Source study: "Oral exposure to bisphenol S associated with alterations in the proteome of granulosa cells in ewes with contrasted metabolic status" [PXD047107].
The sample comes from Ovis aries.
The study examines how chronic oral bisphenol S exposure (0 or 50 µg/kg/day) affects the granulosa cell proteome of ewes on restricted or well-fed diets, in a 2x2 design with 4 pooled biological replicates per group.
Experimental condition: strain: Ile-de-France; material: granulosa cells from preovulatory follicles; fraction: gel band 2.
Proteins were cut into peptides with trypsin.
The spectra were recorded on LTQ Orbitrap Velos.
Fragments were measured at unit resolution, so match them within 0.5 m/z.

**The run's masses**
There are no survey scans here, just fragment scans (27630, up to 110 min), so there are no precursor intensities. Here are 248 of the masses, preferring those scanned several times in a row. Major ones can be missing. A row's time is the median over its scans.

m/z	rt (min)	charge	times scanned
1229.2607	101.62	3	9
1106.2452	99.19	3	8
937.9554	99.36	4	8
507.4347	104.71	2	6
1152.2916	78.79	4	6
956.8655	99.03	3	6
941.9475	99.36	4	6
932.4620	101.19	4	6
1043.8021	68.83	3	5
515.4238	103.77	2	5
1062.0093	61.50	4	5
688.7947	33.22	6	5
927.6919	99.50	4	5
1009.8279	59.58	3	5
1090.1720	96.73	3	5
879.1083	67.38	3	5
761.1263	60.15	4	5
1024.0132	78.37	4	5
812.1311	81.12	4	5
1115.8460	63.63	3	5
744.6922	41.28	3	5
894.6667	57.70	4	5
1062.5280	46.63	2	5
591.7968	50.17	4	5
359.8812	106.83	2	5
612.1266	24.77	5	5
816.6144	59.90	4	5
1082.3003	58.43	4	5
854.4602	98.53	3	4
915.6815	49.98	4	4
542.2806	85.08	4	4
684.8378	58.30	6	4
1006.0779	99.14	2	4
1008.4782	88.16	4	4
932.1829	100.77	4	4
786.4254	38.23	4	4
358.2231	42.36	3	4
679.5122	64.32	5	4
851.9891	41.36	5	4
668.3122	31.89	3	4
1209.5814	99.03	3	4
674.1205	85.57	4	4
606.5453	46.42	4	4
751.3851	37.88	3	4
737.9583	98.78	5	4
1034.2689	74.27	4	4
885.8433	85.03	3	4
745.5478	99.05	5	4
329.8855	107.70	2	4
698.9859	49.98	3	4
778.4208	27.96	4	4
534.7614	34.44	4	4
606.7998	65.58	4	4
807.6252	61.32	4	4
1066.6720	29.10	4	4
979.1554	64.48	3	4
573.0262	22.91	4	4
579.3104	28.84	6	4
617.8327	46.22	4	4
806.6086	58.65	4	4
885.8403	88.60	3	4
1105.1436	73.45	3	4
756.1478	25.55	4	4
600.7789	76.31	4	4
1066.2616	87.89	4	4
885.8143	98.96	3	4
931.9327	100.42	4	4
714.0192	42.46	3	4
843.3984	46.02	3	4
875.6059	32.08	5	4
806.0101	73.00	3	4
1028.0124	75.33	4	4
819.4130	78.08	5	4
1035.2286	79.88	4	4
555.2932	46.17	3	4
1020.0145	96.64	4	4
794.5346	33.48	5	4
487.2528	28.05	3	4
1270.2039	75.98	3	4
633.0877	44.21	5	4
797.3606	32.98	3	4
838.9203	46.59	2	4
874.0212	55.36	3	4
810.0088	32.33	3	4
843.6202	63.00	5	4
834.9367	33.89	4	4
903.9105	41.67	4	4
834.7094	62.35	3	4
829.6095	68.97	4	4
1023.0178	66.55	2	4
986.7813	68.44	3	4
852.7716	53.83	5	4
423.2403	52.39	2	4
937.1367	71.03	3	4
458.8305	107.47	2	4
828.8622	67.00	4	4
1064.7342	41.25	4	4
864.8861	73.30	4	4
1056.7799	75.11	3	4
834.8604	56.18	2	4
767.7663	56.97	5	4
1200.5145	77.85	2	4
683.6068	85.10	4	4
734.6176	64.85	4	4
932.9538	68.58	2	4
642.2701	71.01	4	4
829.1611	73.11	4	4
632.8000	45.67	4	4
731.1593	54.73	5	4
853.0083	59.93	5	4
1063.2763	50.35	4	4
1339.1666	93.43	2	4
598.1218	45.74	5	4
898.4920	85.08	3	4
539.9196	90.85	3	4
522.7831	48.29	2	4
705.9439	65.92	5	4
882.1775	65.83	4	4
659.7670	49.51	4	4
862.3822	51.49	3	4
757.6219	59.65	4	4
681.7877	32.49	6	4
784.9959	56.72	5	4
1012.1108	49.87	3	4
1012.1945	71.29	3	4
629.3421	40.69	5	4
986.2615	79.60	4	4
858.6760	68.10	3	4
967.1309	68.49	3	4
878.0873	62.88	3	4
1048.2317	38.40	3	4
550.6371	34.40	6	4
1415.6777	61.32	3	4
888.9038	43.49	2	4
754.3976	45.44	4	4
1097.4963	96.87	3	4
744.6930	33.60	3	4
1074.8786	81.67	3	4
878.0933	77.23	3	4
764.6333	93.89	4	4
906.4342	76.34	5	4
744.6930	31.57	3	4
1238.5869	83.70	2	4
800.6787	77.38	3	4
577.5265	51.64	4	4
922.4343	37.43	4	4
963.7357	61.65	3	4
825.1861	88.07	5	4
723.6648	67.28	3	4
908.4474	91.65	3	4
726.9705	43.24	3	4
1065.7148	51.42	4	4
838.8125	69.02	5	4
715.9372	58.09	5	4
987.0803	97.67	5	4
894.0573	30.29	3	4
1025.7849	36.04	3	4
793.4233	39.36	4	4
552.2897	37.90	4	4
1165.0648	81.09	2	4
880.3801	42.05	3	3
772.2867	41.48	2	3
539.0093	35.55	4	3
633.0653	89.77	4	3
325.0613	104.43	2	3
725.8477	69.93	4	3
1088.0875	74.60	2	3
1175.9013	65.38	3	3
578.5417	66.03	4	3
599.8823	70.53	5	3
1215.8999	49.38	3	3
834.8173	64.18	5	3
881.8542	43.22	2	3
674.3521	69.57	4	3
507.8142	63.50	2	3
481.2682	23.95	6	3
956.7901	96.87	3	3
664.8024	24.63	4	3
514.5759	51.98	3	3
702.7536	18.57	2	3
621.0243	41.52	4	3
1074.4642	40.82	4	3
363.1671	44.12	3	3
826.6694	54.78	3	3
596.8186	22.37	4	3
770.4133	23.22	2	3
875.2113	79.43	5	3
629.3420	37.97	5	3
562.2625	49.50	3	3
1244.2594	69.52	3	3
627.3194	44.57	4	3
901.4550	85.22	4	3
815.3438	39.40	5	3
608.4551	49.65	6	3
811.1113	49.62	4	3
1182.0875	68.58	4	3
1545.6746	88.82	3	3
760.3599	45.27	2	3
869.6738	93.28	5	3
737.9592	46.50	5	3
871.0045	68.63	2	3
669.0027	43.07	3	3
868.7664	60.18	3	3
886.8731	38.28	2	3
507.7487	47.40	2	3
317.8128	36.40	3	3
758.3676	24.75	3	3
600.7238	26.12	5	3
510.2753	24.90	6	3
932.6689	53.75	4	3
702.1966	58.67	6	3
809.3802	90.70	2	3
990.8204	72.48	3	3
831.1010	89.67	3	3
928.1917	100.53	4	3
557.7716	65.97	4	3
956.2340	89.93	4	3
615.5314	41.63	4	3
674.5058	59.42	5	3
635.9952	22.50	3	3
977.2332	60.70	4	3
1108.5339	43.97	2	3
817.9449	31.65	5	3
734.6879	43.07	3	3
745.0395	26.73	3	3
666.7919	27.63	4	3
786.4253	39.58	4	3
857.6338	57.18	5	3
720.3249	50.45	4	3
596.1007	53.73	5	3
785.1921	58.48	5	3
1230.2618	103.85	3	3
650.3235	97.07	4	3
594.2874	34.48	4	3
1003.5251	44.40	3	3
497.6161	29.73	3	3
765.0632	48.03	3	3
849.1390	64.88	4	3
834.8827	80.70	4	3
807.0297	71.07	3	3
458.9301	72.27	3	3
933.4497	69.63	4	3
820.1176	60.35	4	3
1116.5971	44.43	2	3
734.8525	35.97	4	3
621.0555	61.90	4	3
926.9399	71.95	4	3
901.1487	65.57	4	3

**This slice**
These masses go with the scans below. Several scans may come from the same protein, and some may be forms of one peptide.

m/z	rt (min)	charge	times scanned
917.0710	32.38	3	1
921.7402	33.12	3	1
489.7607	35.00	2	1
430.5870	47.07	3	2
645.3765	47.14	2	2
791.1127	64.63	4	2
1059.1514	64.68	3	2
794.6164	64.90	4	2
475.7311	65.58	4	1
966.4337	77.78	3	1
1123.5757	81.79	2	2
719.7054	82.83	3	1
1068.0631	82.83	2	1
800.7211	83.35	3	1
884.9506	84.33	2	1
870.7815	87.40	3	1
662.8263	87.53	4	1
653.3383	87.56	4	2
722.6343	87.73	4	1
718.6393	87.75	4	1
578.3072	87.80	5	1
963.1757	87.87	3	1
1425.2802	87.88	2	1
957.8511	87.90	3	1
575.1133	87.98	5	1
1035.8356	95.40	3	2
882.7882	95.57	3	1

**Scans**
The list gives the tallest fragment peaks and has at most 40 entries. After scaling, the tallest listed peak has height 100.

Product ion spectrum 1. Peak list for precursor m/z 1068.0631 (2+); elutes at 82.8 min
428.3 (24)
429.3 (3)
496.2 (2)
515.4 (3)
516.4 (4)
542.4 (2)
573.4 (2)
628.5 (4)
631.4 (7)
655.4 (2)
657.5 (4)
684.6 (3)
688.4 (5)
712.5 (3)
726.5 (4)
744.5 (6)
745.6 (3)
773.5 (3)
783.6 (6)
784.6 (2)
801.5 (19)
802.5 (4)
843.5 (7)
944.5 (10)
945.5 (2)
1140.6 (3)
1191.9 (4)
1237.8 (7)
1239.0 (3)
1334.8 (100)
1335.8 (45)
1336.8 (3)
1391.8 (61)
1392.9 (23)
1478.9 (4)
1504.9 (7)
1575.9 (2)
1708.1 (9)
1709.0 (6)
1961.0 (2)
Leading candidate: ALFLDALGPPPVTGEGGDPGVR
Assignment confidence: 0.99
Interpreted peaks: 428.3 y(4), 429.3 y(4) 13C, 542.4 b(5)-H2O, 631.4 b(6), 657.5 y(7), 726.5 b(7)-H2O, 744.5 b(7), 745.6 b(7) 13C, 773.5 a(8), 783.6 b(8)-H2O, 784.6 b(8)-H2O 13C, 801.5 b(8), 802.5 b(8) 13C, 843.5 y(9), 944.5 y(10), 945.5 y(10) 13C, 1140.6 y(12), 1191.9 b(12), 1237.8 y(13), 1334.8 y(14), 1335.8 y(14) 13C, 1391.8 y(15), 1392.9 y(15) 13C, 1478.9 b(15), 1504.9 y(16), 1575.9 y(17), 1708.1 b(18), 1709.0 b(18) 13C

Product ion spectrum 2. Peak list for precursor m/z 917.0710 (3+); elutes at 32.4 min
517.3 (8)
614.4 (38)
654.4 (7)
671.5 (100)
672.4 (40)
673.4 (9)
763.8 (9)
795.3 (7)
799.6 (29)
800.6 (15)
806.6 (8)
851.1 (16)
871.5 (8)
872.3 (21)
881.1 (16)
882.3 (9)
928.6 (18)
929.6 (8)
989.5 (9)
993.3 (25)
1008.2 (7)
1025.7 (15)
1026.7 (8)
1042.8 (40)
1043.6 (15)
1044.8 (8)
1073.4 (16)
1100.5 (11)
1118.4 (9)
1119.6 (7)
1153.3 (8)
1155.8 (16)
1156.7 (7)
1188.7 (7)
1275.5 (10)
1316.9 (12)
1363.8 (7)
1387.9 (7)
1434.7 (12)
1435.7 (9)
Leading candidate: SLDEC(+57.02)C(+57.02)HSESSAAC(+57.02)LNEKGPQLTR
Assignment confidence: 0.99
Interpreted peaks: 517.3 y(4), 614.4 y(5), 654.4 y(6)-NH3, 671.5 y(6), 672.4 y(6) 13C, 799.6 y(7), 800.6 y(7) 13C, 872.3 y(16)-H2O 2+, 881.1 y(16) 2+, 928.6 y(8), 929.6 y(8) 13C, 989.5 b(8), 993.3 y(18) 2+, 1025.7 y(9)-NH3, 1026.7 y(9)-NH3 13C, 1042.8 y(9), 1043.6 y(9) 13C, 1073.4 y(19) 2+, 1100.5 b(9)-H2O, 1118.4 b(9), 1119.6 b(9) 13C, 1153.3 y(20) 2+, 1155.8 y(10), 1156.7 y(10) 13C, 1275.5 y(22) 2+, 1363.8 b(12), 1434.7 b(13), 1435.7 b(13) 13C

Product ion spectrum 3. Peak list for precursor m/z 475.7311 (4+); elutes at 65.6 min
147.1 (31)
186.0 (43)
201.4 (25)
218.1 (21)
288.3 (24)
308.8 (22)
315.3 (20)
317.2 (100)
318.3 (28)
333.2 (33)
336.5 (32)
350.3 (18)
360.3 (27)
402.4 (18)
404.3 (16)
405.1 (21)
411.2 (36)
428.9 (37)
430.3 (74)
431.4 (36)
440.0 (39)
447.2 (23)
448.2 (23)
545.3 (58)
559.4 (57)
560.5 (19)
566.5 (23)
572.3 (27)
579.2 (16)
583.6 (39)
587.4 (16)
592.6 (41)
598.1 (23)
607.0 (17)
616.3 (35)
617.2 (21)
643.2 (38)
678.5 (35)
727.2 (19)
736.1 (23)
Leading candidate: GKFPDATETDLQELVAK plus a calcium ion in place of two protons (+37.947 Da), site not determined
Assignment confidence: 0.90
Interpreted peaks: 147.1 y(1), 186.0 b(2), 218.1 y(2), 308.8 b(6) 2+, 315.3 b(3)-H2O, 317.2 y(3), 333.2 b(3), 430.3 y(4) or b(4), 545.3 b(5), 559.4 y(5), 560.5 y(5) 13C, 592.6 y(10) 2+, 616.3 b(6), 643.2 y(11) 2+, 678.5 y(12) 2+, 736.1 y(13) 2+ or b(13) 2+

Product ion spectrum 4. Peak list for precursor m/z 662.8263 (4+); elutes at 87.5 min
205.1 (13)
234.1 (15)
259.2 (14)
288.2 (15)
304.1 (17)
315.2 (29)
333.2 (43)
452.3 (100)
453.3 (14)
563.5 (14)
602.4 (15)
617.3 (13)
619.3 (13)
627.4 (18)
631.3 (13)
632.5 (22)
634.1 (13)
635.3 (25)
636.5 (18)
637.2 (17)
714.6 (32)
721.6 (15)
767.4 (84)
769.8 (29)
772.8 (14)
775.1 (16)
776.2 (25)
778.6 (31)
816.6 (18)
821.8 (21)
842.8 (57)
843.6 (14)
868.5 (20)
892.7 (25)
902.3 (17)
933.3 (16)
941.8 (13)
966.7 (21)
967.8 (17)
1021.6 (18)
Leading candidate: GKFPDATETDLQELVAKLSDFASK with a potassium ion in place of a proton (+37.956 Da); the site is not settled
Assignment confidence: 0.40
Alternatives: something unlisted 0.60
Interpreted peaks: 234.1 y(2), 288.2 y(3)-NH3, 315.2 b(3)-H2O, 333.2 b(3), 452.3 y(4), 453.3 y(4) 13C, 637.2 y(6)-NH3, 767.4 y(7), 775.1 y(14) 2+, 868.5 b(16)-H2O 2+, 902.3 y(16) 2+, 941.8 b(17) 2+, 966.7 y(9) or y(17) 2+

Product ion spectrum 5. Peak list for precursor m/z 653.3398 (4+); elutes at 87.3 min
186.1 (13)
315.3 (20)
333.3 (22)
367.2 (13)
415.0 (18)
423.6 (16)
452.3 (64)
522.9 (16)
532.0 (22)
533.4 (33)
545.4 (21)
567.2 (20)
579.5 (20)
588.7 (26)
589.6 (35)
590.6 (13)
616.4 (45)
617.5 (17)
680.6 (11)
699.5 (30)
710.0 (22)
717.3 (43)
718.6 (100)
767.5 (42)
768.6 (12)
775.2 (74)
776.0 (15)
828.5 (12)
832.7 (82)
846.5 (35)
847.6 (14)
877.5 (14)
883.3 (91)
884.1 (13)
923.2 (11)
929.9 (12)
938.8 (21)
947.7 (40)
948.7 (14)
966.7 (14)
Compared with scan 3, this peptide measures about 710.43 Da heavier. The peaks in common include scan 3's b(2), b(3), b(5) and b(6). Shifted by that mass, divided by the ion's charge: that scan's y(10) 2+ to 947.7 (y(17) 2+ here).
Leading candidate: GKFPDATETDLQELVAKLSDFASK
Assignment confidence: 0.99
Interpreted peaks: 186.1 b(2), 315.3 b(3)-H2O, 333.3 b(3), 452.3 y(4), 532.0 b(10) 2+, 533.4 y(10) 2+, 545.4 b(5), 588.7 b(11) 2+, 616.4 b(6), 617.5 b(6) 13C, 699.5 b(7)-H2O, 718.6 y(13) 2+, 767.5 y(7), 768.6 y(7) 13C, 775.2 y(14) 2+, 828.5 b(8)-H2O, 832.7 y(15) 2+, 846.5 b(8), 847.6 b(8) 13C, 877.5 y(8)-H2O, 883.3 y(16) 2+, 938.8 y(17)-H2O 2+, 947.7 y(17) 2+, 966.7 y(9)

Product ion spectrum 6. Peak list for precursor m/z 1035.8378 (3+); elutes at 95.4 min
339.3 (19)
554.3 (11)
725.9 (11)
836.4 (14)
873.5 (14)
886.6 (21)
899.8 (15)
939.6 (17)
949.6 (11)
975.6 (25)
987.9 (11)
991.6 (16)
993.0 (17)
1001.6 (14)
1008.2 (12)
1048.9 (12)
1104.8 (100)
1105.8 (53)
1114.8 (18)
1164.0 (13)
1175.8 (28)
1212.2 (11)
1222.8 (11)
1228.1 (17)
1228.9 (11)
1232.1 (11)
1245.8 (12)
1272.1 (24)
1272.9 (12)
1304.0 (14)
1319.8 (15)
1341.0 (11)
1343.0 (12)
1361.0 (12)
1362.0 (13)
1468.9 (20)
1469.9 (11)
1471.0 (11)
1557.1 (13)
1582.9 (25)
Leading candidate: GFADQFM(+15.99)YEYSINYGQAPLTLLVGYTK
Assignment confidence: 0.90
Interpreted peaks: 873.5 b(14) 2+, 1104.8 y(10), 1105.8 y(10) 13C, 1175.8 y(11), 1304.0 y(12), 1319.8 b(23) 2+, 1343.0 y(13)-H2O, 1361.0 y(13), 1468.9 b(12), 1469.9 b(12) 13C, 1582.9 b(13)

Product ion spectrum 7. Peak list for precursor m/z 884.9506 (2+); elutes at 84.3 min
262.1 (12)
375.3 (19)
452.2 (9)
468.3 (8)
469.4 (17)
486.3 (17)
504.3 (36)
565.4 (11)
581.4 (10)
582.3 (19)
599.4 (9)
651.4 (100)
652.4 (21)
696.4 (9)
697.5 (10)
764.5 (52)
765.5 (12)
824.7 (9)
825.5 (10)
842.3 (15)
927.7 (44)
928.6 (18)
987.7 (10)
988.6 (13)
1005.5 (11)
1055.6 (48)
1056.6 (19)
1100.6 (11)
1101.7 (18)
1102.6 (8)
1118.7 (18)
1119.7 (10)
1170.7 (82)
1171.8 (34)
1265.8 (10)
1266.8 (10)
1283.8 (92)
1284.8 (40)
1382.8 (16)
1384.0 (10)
Leading candidate: GNTNVLDQYIFELSR
Assignment confidence: 0.99
Interpreted peaks: 262.1 y(2), 375.3 y(3), 468.3 b(5)-H2O, 469.4 b(5)-NH3, 486.3 b(5), 504.3 y(4), 581.4 b(6)-H2O, 582.3 b(6)-NH3, 599.4 b(6), 651.4 y(5), 652.4 y(5) 13C, 696.4 b(7)-H2O, 697.5 b(7)-NH3, 764.5 y(6), 765.5 y(6) 13C, 825.5 b(8)-NH3, 927.7 y(7), 928.6 y(7) 13C, 988.6 b(9)-NH3, 1005.5 b(9), 1055.6 y(8), 1056.6 y(8) 13C, 1100.6 b(10)-H2O, 1118.7 b(10), 1119.7 b(10) 13C, 1170.7 y(9), 1171.8 y(9) 13C, 1265.8 b(11) or y(10)-H2O, 1283.8 y(10), 1284.8 y(10) 13C, 1382.8 y(11), 1384.0 y(11) 13C

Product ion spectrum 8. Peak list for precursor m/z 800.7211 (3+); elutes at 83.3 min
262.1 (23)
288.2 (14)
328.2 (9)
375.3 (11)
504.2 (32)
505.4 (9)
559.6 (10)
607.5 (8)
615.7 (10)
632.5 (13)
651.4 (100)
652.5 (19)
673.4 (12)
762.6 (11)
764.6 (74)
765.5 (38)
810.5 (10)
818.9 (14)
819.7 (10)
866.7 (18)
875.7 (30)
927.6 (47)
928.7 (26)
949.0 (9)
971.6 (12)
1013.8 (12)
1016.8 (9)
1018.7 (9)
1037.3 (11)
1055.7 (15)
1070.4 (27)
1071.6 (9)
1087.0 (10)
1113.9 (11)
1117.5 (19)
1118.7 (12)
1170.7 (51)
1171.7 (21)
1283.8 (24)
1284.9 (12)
Leading candidate: unidentified

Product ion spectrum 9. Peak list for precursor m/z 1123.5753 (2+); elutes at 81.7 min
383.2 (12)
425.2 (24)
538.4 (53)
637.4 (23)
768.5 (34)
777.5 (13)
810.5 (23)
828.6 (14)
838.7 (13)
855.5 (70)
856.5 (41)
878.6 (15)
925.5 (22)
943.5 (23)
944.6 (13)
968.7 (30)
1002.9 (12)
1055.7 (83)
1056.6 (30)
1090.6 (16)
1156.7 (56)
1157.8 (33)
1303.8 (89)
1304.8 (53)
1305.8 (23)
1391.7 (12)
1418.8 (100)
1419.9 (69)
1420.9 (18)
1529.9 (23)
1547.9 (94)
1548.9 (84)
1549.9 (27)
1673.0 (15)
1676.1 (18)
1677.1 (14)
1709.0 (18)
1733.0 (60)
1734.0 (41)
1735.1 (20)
Leading candidate: ELASLGKEDFTSLSMVLYSR
Assignment confidence: 0.99
Interpreted peaks: 383.2 b(4)-H2O, 425.2 y(3), 538.4 y(4), 637.4 y(5), 768.5 y(6), 810.5 b(8)-H2O, 828.6 b(8), 838.7 y(14) 2+, 855.5 y(7), 856.5 y(7) 13C, 925.5 b(9)-H2O, 943.5 b(9), 944.6 b(9) 13C, 968.7 y(8), 1002.9 y(18) 2+, 1055.7 y(9), 1056.6 y(9) 13C, 1090.6 b(10), 1156.7 y(10), 1157.8 y(10) 13C, 1303.8 y(11), 1304.8 y(11) 13C, 1391.7 b(13), 1418.8 y(12), 1419.9 y(12) 13C, 1547.9 y(13), 1548.9 y(13) 13C, 1676.1 y(14), 1677.1 y(14) 13C, 1709.0 b(16), 1733.0 y(15), 1734.0 y(15) 13C

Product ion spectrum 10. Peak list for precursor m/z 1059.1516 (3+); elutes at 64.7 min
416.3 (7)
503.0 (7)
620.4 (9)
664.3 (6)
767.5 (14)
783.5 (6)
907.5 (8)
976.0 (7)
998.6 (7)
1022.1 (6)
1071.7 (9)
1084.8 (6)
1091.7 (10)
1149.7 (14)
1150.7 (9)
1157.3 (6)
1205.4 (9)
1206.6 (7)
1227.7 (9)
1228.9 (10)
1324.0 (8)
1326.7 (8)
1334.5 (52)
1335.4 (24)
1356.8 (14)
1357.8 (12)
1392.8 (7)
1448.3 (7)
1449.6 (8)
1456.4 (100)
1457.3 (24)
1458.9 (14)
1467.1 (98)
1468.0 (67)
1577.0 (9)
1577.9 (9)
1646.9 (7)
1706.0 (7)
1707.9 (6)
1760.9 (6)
Leading candidate: HQPQEFPTYVEPTNDEIC(+71.04)EAFRNDPK
Assignment confidence: 0.35
Alternatives: something unlisted 0.65
Interpreted peaks: 620.4 b(5), 767.5 b(6), 1091.7 b(18)-H2O 2+, 1205.4 y(20) 2+, 1227.7 b(10), 1334.5 y(22)-H2O 2+, 1356.8 b(11), 1357.8 b(11) 13C, 1392.8 y(11), 1467.1 b(24) 2+

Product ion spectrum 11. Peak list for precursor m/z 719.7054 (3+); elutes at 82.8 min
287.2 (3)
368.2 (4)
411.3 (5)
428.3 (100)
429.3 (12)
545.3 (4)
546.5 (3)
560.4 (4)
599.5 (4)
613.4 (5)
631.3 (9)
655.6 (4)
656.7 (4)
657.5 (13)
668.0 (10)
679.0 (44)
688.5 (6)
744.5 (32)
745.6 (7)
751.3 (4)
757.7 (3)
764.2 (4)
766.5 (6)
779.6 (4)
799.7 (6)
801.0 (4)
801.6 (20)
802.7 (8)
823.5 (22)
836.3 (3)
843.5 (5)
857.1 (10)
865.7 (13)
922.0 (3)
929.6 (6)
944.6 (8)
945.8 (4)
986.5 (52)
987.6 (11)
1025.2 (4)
Leading candidate: ALFLDALGPPPVTGEGGDPGVR + a sodium ion in place of a proton (+21.982 Da) (site open)
Assignment confidence: 0.40
Alternatives: something unlisted 0.60
Interpreted peaks: 411.3 y(4)-NH3, 428.3 y(4), 429.3 y(4) 13C, 560.4 b(5), 613.4 b(6)-H2O, 631.3 b(6), 657.5 y(7), 679.0 y(14) 2+, 744.5 b(7), 745.6 b(7) 13C, 764.2 y(16) 2+, 779.6 b(16) 2+, 801.6 b(8), 802.7 b(8) 13C, 857.1 y(18) 2+, 865.7 b(18) 2+, 986.5 y(20) 2+

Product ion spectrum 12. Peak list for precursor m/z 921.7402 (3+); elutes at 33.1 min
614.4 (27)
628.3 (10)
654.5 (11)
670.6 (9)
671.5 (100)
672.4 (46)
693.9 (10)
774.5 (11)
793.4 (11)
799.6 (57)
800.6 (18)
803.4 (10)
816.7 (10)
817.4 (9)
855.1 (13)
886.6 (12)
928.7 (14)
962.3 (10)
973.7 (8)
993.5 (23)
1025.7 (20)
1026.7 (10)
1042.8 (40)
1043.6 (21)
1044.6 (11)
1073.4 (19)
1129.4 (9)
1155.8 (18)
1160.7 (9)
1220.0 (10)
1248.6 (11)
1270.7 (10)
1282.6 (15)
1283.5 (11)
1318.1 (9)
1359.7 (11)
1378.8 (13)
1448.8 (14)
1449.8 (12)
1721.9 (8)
Leading candidate: no confident match

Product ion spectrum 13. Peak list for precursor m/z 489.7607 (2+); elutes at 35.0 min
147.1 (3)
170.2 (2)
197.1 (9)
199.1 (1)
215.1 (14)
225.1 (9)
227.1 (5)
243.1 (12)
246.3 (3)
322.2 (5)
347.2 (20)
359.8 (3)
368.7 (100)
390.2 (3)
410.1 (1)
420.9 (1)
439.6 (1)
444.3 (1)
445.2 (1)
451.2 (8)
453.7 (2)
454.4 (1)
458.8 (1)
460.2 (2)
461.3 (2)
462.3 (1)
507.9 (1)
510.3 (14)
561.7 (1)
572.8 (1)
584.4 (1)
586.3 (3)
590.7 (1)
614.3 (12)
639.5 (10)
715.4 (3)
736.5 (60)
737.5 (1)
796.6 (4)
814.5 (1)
Leading candidate: ELPEYTVK
Assignment confidence: 0.98
Interpreted peaks: 147.1 y(1), 215.1 a(2), 225.1 b(2)-H2O, 243.1 b(2), 246.3 y(2), 322.2 b(3)-H2O, 347.2 y(3), 359.8 y(6)-H2O 2+, 368.7 y(6) 2+, 451.2 b(4)-H2O, 510.3 y(4), 614.3 b(5)-H2O, 639.5 y(5), 715.4 b(6)-H2O, 736.5 y(6), 737.5 y(6) 13C

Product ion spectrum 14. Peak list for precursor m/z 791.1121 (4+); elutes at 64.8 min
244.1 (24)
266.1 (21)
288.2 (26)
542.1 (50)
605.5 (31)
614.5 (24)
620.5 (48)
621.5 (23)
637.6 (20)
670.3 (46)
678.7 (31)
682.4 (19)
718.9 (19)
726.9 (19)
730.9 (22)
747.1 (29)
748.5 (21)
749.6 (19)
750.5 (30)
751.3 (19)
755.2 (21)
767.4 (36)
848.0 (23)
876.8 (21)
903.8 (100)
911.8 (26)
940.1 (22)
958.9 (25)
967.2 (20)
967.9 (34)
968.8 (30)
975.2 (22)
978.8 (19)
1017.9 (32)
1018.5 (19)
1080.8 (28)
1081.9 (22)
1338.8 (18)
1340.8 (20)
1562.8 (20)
Leading candidate: HQPQEFPTYVEPTNDEIC(+57.02)EAFRNDPK
Assignment confidence: 0.90
Interpreted peaks: 244.1 y(2), 266.1 b(2), 614.5 b(10) 2+, 620.5 b(5), 621.5 b(5) 13C, 678.7 y(17) 3+ or b(11) 2+, 750.5 b(6)-NH3, 767.4 b(6), 903.8 y(15) 2+, 967.9 y(16) 2+, 1017.9 y(17) 2+

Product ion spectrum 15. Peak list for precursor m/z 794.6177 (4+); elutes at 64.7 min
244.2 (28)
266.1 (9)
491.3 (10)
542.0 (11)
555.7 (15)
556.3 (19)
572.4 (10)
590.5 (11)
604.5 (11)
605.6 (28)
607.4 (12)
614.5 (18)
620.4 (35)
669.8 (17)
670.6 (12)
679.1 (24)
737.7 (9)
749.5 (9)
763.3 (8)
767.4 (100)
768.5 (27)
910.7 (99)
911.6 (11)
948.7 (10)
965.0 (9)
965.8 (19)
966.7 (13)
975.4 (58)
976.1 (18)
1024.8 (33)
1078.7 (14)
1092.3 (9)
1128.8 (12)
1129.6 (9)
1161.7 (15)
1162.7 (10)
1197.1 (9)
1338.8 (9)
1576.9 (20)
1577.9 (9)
Leading candidate: no confident match

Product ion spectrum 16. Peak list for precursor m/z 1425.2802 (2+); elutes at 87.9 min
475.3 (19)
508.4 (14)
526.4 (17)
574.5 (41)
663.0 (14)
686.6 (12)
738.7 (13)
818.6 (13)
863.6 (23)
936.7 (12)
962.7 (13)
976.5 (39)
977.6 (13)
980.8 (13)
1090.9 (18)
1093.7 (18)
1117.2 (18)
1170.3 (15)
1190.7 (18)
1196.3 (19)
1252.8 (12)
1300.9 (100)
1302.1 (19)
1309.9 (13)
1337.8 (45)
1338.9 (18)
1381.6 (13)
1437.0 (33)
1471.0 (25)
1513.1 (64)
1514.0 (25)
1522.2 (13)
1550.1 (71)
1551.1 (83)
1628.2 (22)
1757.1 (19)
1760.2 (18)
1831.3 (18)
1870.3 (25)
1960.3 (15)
Leading candidate: FAQKVPTAHLEDVLPLAEDITTILSK
Assignment confidence: 0.90
Interpreted peaks: 475.3 b(4), 574.5 b(5), 962.7 b(9)-H2O, 980.8 b(9), 1090.9 y(10), 1093.7 b(10), 1300.9 y(12), 1309.9 a(12), 1337.8 b(12), 1338.9 b(12) 13C, 1437.0 b(13), 1513.1 y(14), 1514.0 y(14) 13C, 1550.1 b(14), 1551.1 b(14) 13C, 1628.2 y(15), 1757.1 y(16), 1760.2 b(16), 1831.3 b(17), 1870.3 y(17), 1960.3 b(18)

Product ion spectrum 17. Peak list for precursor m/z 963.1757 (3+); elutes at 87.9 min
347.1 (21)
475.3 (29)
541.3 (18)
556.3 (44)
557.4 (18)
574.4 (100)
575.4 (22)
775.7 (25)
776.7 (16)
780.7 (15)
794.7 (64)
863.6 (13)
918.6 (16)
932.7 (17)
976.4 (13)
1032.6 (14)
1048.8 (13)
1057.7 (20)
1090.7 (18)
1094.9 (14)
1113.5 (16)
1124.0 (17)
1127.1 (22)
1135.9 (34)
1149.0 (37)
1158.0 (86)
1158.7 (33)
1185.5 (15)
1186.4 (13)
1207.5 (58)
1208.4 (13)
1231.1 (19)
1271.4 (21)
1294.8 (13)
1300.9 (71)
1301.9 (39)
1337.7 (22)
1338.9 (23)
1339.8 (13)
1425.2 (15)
Leading candidate: FAQKVPTAHLEDVLPLAEDITTILSK and a calcium ion in place of two protons (+37.947 Da), position not fixed by the fragments
Assignment confidence: 0.40
Alternatives: something unlisted 0.60
Interpreted peaks: 347.1 b(3) or y(3), 475.3 b(4), 556.3 b(5)-H2O, 574.4 b(5), 575.4 b(5) 13C, 775.7 y(7) or b(14) 2+, 1057.7 y(9), 1113.5 b(20) 2+, 1158.0 y(21) 2+, 1207.5 y(22) 2+, 1271.4 y(23) 2+ or b(23) 2+, 1337.7 b(12), 1338.9 y(12), 1339.8 y(12) 13C

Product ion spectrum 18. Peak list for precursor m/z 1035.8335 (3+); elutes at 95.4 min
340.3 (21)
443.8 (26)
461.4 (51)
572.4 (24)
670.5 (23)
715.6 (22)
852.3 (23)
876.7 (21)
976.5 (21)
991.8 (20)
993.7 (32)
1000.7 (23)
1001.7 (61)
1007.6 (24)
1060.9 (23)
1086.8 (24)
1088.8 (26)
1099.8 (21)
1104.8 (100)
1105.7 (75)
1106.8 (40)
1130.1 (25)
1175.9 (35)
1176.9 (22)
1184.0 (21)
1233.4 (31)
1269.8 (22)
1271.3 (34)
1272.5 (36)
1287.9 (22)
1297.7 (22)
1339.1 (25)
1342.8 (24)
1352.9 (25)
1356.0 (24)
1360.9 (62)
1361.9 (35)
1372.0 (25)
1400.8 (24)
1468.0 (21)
The same precursor as scan 6 and at about the same time. Shared peaks include that scan's y(10), y(11) and y(13).
Leading candidate: GFADQFM(+15.99)YEYSINYGQAPLTLLVGYTK
Assignment confidence: 0.90
Interpreted peaks: 976.5 b(8), 1007.6 y(9), 1086.8 y(10)-H2O, 1104.8 y(10), 1105.7 y(10) 13C, 1175.9 y(11), 1176.9 y(11) 13C, 1360.9 y(13), 1361.9 y(13) 13C

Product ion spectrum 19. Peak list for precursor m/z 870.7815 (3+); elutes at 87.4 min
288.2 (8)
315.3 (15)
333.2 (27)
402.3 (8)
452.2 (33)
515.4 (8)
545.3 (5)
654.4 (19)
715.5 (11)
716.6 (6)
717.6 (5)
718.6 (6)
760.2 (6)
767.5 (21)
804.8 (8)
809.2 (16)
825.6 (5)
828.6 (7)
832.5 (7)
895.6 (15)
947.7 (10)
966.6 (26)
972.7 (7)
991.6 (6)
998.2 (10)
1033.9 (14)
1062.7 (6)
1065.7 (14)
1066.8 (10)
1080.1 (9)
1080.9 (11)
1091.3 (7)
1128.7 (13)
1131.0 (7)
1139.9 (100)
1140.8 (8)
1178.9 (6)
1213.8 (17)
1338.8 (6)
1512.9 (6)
The same neutral mass as scan 5, in a different charge state and at about the same time. The peaks in common include that scan's b(3), b(5), y(4), y(7), y(9), y(13) 2+, y(15) 2+ and y(17) 2+.
Leading candidate: GKFPDATETDLQELVAKLSDFASK
Assignment confidence: 0.99
Interpreted peaks: 288.2 y(3)-NH3, 315.3 b(3)-H2O, 333.2 b(3), 402.3 a(4), 452.2 y(4), 545.3 b(5), 654.4 y(6), 718.6 y(13) 2+, 760.2 y(21) 3+, 767.5 y(7), 809.2 y(22) 3+, 828.6 b(8)-H2O, 832.5 y(15) 2+, 895.6 y(8), 947.7 y(17) 2+, 966.6 y(9), 998.2 y(18) 2+, 1033.9 y(19) 2+, 1062.7 b(10), 1065.7 y(10), 1066.8 y(10) 13C, 1080.1 b(20) 2+, 1091.3 y(20) 2+, 1139.9 y(21) 2+, 1178.9 y(11)

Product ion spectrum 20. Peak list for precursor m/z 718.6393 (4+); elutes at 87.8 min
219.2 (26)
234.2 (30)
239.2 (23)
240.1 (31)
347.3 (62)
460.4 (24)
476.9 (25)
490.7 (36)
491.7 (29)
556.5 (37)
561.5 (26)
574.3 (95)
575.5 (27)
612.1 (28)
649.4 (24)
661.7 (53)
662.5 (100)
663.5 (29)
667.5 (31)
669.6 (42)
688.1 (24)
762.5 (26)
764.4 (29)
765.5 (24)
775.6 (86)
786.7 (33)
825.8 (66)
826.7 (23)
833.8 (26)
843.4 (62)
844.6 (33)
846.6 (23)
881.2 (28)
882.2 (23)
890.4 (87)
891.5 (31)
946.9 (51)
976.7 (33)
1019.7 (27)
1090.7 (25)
Leading candidate: unidentified

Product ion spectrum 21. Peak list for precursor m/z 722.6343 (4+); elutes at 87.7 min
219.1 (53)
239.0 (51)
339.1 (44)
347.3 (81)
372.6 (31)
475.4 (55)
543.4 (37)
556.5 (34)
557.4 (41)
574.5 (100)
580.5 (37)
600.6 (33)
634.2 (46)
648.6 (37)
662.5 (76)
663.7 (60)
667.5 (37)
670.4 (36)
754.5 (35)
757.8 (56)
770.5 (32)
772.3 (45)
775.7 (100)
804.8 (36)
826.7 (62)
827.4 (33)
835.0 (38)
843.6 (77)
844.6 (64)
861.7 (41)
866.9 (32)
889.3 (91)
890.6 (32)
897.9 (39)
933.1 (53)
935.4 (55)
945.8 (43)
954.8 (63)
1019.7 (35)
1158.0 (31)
Leading candidate: unidentified

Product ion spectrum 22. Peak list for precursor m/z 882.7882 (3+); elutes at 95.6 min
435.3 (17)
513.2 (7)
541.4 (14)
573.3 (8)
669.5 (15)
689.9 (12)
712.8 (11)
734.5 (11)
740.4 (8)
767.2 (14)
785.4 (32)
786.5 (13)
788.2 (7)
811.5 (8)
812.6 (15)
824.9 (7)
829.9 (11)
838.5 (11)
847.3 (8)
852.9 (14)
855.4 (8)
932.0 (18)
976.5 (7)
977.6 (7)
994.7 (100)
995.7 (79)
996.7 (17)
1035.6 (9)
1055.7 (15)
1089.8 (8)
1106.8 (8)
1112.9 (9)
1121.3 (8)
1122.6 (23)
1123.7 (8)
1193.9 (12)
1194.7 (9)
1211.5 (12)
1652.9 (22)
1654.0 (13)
Leading candidate: GLLDAADEPLTDLEAQPYEAVFLR
Assignment confidence: 0.90
Interpreted peaks: 435.3 y(3), 541.4 b(6), 734.5 y(6), 767.2 y(13)-H2O 2+, 785.4 b(8), 786.5 b(8) 13C, 976.5 y(8)-H2O, 994.7 y(8), 1106.8 b(21) 2+, 1122.6 y(9), 1123.7 y(9) 13C, 1193.9 y(10), 1194.7 y(10) 13C, 1211.5 b(12), 1652.9 b(16), 1654.0 b(16) 13C

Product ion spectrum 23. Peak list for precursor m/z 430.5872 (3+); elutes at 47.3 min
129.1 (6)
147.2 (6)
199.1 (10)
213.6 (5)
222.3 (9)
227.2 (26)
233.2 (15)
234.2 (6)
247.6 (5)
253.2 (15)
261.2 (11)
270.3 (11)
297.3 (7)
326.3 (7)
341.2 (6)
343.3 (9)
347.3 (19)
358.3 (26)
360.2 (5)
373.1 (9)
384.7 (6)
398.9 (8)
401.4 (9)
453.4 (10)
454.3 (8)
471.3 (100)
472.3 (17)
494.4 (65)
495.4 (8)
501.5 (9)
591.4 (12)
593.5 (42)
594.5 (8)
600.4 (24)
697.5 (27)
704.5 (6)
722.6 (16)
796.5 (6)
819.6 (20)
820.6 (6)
Leading candidate: KTQIPEVFLSK
Assignment confidence: 0.99
Interpreted peaks: 129.1 y(1)-H2O, 147.2 y(1), 297.3 y(5) 2+, 341.2 b(3)-NH3, 347.3 y(3), 358.3 b(3), 398.9 b(7) 2+, 401.4 y(7)-H2O 2+, 453.4 b(4)-H2O, 471.3 b(4), 494.4 y(4), 495.4 y(4) 13C, 593.5 y(5), 594.5 y(5) 13C, 697.5 b(6), 704.5 y(6)-H2O, 722.6 y(6), 796.5 b(7), 819.6 y(7), 820.6 y(7) 13C

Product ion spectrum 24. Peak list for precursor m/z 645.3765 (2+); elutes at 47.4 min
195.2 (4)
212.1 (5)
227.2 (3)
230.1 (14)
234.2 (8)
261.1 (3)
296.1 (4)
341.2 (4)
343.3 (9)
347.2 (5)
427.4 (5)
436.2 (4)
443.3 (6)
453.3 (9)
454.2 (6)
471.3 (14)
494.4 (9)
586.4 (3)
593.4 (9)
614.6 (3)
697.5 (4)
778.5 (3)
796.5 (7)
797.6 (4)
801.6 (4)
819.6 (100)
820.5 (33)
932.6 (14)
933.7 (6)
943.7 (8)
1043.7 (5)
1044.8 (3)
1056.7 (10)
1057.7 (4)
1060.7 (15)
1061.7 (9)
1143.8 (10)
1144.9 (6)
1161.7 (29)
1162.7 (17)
The same neutral mass as scan 23, at another charge and at about the same time. Shared peaks include that scan's b(4), b(6), b(7), y(3), y(4), y(5) and y(7).
Leading candidate: KTQIPEVFLSK
Assignment confidence: 0.99
Interpreted peaks: 212.1 b(2)-H2O, 230.1 b(2), 234.2 y(2), 341.2 b(3)-NH3, 347.2 y(3), 443.3 a(4), 453.3 b(4)-H2O, 471.3 b(4), 494.4 y(4), 593.4 y(5), 697.5 b(6), 778.5 b(7)-H2O, 796.5 b(7), 797.6 b(7) 13C, 801.6 y(7)-H2O, 819.6 y(7), 820.5 y(7) 13C, 932.6 y(8), 933.7 y(8) 13C, 943.7 b(8), 1043.7 y(9)-NH3, 1044.8 y(9)-NH3 13C, 1056.7 b(9), 1057.7 b(9) 13C, 1060.7 y(9), 1061.7 y(9) 13C, 1143.8 b(10), 1144.9 b(10) 13C, 1161.7 y(10), 1162.7 y(10) 13C

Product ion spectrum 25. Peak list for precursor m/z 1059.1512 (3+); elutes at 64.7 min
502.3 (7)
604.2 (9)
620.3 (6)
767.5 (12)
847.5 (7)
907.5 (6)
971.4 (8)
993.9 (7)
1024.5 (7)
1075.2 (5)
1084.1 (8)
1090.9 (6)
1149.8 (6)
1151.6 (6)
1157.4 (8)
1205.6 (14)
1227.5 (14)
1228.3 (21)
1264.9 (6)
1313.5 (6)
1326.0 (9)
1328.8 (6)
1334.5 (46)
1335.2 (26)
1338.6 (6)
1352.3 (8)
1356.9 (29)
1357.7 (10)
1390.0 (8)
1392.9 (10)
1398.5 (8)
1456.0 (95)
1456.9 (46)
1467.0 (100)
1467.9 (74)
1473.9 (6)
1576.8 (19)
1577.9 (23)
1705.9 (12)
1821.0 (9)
Leading candidate: HQPQEFPTYVEPTNDEIC(+57.02)E(+14.02)AFRNDPK
Assignment confidence: 0.15
Alternatives: HQPQEFPTYVEPTNDE(+14.02)IC(+57.02)EAFRNDPK 0.15; HQPQEFPTYVEPTND(+14.02)EIC(+57.02)EAFRNDPK 0.05; something unlisted 0.65
Interpreted peaks under the best match: 620.3 b(5), 767.5 b(6), 1024.5 y(17) 2+, 1227.5 b(10), 1328.8 a(11), 1334.5 y(22)-H2O 2+, 1352.3 b(22) 2+, 1356.9 b(11), 1392.9 y(11), 1398.5 y(23)-H2O 2+, 1456.0 y(24) 2+, 1467.0 b(24) 2+, 1705.9 y(14)-NH3

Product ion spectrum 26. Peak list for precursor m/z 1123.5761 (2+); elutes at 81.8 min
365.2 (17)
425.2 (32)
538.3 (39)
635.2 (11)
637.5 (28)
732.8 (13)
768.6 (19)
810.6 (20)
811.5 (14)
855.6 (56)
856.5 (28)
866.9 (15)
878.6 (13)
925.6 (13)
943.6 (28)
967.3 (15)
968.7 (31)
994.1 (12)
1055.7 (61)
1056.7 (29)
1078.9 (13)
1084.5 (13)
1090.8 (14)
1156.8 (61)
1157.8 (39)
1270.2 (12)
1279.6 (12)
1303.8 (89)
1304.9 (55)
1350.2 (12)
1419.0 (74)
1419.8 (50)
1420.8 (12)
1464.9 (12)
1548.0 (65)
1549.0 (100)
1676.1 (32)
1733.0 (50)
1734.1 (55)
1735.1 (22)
Same precursor as scan 9 and at about the same time. Recurring here: scan 9's y(8), y(9), y(10), y(11), y(12), y(13), y(14) and y(15).
Leading candidate: ELASLGKEDFTSLSMVLYSR
Assignment confidence: 0.99
Interpreted peaks: 425.2 y(3), 538.3 y(4), 637.5 y(5), 768.6 y(6), 810.6 b(8)-H2O, 855.6 y(7), 856.5 y(7) 13C, 866.9 y(15) 2+, 925.6 b(9)-H2O, 943.6 b(9), 967.3 y(17) 2+, 968.7 y(8), 1055.7 y(9), 1056.7 y(9) 13C, 1090.8 b(10), 1156.8 y(10), 1157.8 y(10) 13C, 1303.8 y(11), 1304.9 y(11) 13C, 1419.0 y(12), 1419.8 y(12) 13C, 1548.0 y(13), 1676.1 y(14), 1733.0 y(15), 1734.1 y(15) 13C

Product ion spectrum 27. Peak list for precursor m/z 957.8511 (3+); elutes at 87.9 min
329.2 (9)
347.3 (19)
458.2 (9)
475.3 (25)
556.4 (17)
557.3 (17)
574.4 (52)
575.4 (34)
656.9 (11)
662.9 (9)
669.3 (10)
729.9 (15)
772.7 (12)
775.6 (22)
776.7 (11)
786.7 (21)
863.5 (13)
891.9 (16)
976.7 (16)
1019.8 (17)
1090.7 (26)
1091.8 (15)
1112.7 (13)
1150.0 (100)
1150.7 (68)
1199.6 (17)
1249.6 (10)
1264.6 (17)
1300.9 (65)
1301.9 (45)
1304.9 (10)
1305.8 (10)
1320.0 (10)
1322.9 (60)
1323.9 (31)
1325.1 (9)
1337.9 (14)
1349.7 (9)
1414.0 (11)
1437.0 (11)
Leading candidate: unassigned

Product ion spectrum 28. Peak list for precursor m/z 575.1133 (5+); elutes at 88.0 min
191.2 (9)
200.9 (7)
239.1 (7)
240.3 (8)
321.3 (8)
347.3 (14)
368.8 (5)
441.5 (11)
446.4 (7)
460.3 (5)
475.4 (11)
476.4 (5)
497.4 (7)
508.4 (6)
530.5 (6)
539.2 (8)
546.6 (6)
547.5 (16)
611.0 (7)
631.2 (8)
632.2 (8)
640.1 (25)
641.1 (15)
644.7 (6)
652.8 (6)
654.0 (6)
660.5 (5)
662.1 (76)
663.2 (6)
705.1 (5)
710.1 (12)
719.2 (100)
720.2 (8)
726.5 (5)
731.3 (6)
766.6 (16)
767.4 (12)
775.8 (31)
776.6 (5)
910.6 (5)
Leading candidate: FAQKVPTAHLEDVLPLAEDITTILSK plus a sodium ion in place of a proton (+21.982 Da), site not determined
Assignment confidence: 0.40
Alternatives: something unlisted 0.60
Interpreted peaks: 191.2 a(2), 347.3 y(3) or b(3), 460.3 y(4), 475.4 b(4), 547.5 b(10) 2+, 662.1 y(12) 2+, 710.1 b(13)-H2O 2+ or y(13)-NH3 2+, 719.2 b(13) 2+, 766.6 b(14)-H2O 2+, 775.8 b(14) 2+

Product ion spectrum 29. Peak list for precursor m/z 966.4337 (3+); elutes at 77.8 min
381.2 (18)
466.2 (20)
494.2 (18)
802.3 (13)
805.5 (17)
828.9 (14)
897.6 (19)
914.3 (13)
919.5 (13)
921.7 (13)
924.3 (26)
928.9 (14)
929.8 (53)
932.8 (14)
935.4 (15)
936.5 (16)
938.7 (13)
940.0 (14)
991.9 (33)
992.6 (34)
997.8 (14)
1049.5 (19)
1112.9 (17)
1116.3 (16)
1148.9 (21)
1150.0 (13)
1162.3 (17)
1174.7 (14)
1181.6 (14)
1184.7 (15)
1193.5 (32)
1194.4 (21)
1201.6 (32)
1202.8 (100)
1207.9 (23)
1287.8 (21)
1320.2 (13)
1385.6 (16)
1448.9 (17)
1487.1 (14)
Leading candidate: not identified

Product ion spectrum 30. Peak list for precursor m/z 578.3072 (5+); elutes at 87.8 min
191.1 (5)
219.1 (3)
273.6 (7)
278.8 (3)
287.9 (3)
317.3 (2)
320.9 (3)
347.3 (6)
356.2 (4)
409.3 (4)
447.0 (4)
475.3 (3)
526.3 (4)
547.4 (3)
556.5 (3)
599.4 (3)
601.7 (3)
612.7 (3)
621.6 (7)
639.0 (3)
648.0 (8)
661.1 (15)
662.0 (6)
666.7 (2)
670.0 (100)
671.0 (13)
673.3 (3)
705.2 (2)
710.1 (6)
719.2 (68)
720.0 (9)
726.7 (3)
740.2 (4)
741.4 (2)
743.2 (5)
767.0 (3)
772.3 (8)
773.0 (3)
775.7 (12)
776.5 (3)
Leading candidate: FAQKVPTAHLEDVLPLAEDITTILSK with a calcium ion in place of two protons (+37.947 Da) (unlocalised)
Assignment confidence: 0.90
Interpreted peaks: 191.1 a(2), 219.1 b(2), 475.3 b(4), 719.2 b(13) 2+, 772.3 b(7) or y(21) 3+, 775.7 b(14) 2+ or y(7)

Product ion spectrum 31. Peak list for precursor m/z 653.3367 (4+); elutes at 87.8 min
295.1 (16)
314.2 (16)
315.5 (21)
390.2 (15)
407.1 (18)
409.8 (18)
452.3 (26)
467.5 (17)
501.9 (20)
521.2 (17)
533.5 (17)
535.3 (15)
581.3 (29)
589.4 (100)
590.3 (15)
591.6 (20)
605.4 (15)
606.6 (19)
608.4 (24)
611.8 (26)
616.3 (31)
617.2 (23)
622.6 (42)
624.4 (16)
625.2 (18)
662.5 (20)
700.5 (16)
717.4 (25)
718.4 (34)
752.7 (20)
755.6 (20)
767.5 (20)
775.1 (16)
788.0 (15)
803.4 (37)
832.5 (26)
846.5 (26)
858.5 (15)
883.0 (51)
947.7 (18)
The same neutral mass as scan 19, in a different charge state and at about the same time. The peaks in common include scan 19's y(4), y(7), y(13) 2+ and y(15) 2+.
Leading candidate: GKFPDATETDLQELVAKLSDFASK
Assignment confidence: 0.90
Interpreted peaks: 452.3 y(4), 533.5 y(10) 2+, 589.4 y(16) 3+, 616.3 b(6), 717.4 b(7), 718.4 y(13) 2+, 767.5 y(7), 775.1 y(14) 2+, 832.5 y(15) 2+, 846.5 b(8), 858.5 b(16) 2+, 883.0 y(16) 2+, 947.7 y(17) 2+ or b(9)

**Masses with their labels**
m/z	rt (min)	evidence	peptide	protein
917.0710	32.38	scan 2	SLDEC(+57.02)C(+57.02)HSESSAAC(+57.02)LNEKGPQLTR	GC vitamin D binding protein (A0AC11ANI3)
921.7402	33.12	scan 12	not assigned	-
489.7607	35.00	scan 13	ELPEYTVK	GC vitamin D binding protein (A0AC11ANI3)
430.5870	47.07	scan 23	KTQIPEVFLSK	GC vitamin D binding protein (A0AC11ANI3)
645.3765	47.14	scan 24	KTQIPEVFLSK	GC vitamin D binding protein (A0AC11ANI3)
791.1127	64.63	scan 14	HQPQEFPTYVEPTNDEIC(+57.02)EAFRNDPK	GC vitamin D binding protein (A0AC11ANI3)
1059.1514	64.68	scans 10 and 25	HQPQEFPTYVEPTNDEIC(+71.04)EAFRNDPK (only a guess)	GC vitamin D binding protein (A0AC11ANI3), if the peptide is right
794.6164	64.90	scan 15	not assigned	-
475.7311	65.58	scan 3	GKFPDATETDLQELVAK plus a calcium ion in place of two protons (+37.947 Da), site not determined	GC vitamin D binding protein (A0AC11ANI3)
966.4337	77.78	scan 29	not assigned	-
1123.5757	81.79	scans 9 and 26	ELASLGKEDFTSLSMVLYSR	GC vitamin D binding protein (A0AC11ANI3)
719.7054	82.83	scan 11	ALFLDALGPPPVTGEGGDPGVR and a sodium ion in place of a proton (+21.982 Da), position not fixed by the fragments (only a guess)	Inhibin alpha chain (A0A836D6Z0), if the peptide is right
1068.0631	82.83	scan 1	ALFLDALGPPPVTGEGGDPGVR	Inhibin alpha chain (A0A836D6Z0)
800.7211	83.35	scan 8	not assigned	-
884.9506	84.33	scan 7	GNTNVLDQYIFELSR	GC vitamin D binding protein (A0AC11ANI3)
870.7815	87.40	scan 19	GKFPDATETDLQELVAKLSDFASK	GC vitamin D binding protein (A0AC11ANI3)
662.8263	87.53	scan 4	GKFPDATETDLQELVAKLSDFASK and a potassium ion in place of a proton (+37.956 Da), position not fixed by the fragments (only a guess)	GC vitamin D binding protein (A0AC11ANI3), if the peptide is right
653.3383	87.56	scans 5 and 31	GKFPDATETDLQELVAKLSDFASK	GC vitamin D binding protein (A0AC11ANI3)
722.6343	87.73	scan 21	not assigned	-
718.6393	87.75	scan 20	not assigned	-
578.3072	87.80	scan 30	FAQKVPTAHLEDVLPLAEDITTILSK with a calcium ion in place of two protons (+37.947 Da) (unlocalised)	GC vitamin D binding protein (A0AC11ANI3)
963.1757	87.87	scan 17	FAQKVPTAHLEDVLPLAEDITTILSK plus a calcium ion in place of two protons (+37.947 Da), site not determined (only a guess)	GC vitamin D binding protein (A0AC11ANI3), if the peptide is right
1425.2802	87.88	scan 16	FAQKVPTAHLEDVLPLAEDITTILSK	GC vitamin D binding protein (A0AC11ANI3)
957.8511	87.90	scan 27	not assigned	-
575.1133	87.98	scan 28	FAQKVPTAHLEDVLPLAEDITTILSK and a sodium ion in place of a proton (+21.982 Da), position not fixed by the fragments (only a guess)	GC vitamin D binding protein (A0AC11ANI3), if the peptide is right
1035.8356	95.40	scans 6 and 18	GFADQFM(+15.99)YEYSINYGQAPLTLLVGYTK	GC vitamin D binding protein (A0AC11ANI3)
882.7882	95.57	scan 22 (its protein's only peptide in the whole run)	GLLDAADEPLTDLEAQPYEAVFLR	Endoplasmic reticulum protein SC65 (A0A836D1F2) (rests on one peptide)

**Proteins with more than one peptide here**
- Scans 2, 3, 5, 6, 7, 9, 13, 14, 16, 18, 19, 23, 24, 26, 30 and 31: 10 peptides of GC vitamin D binding protein (GC, A0AC11ANI3). These scans cover residues 31-50, 128-180, 239-264, 277-284, 338-363, 371-394 and 428-451 of its 475 residues. Scans 4, 10, 17, 25 and 28 may belong here too.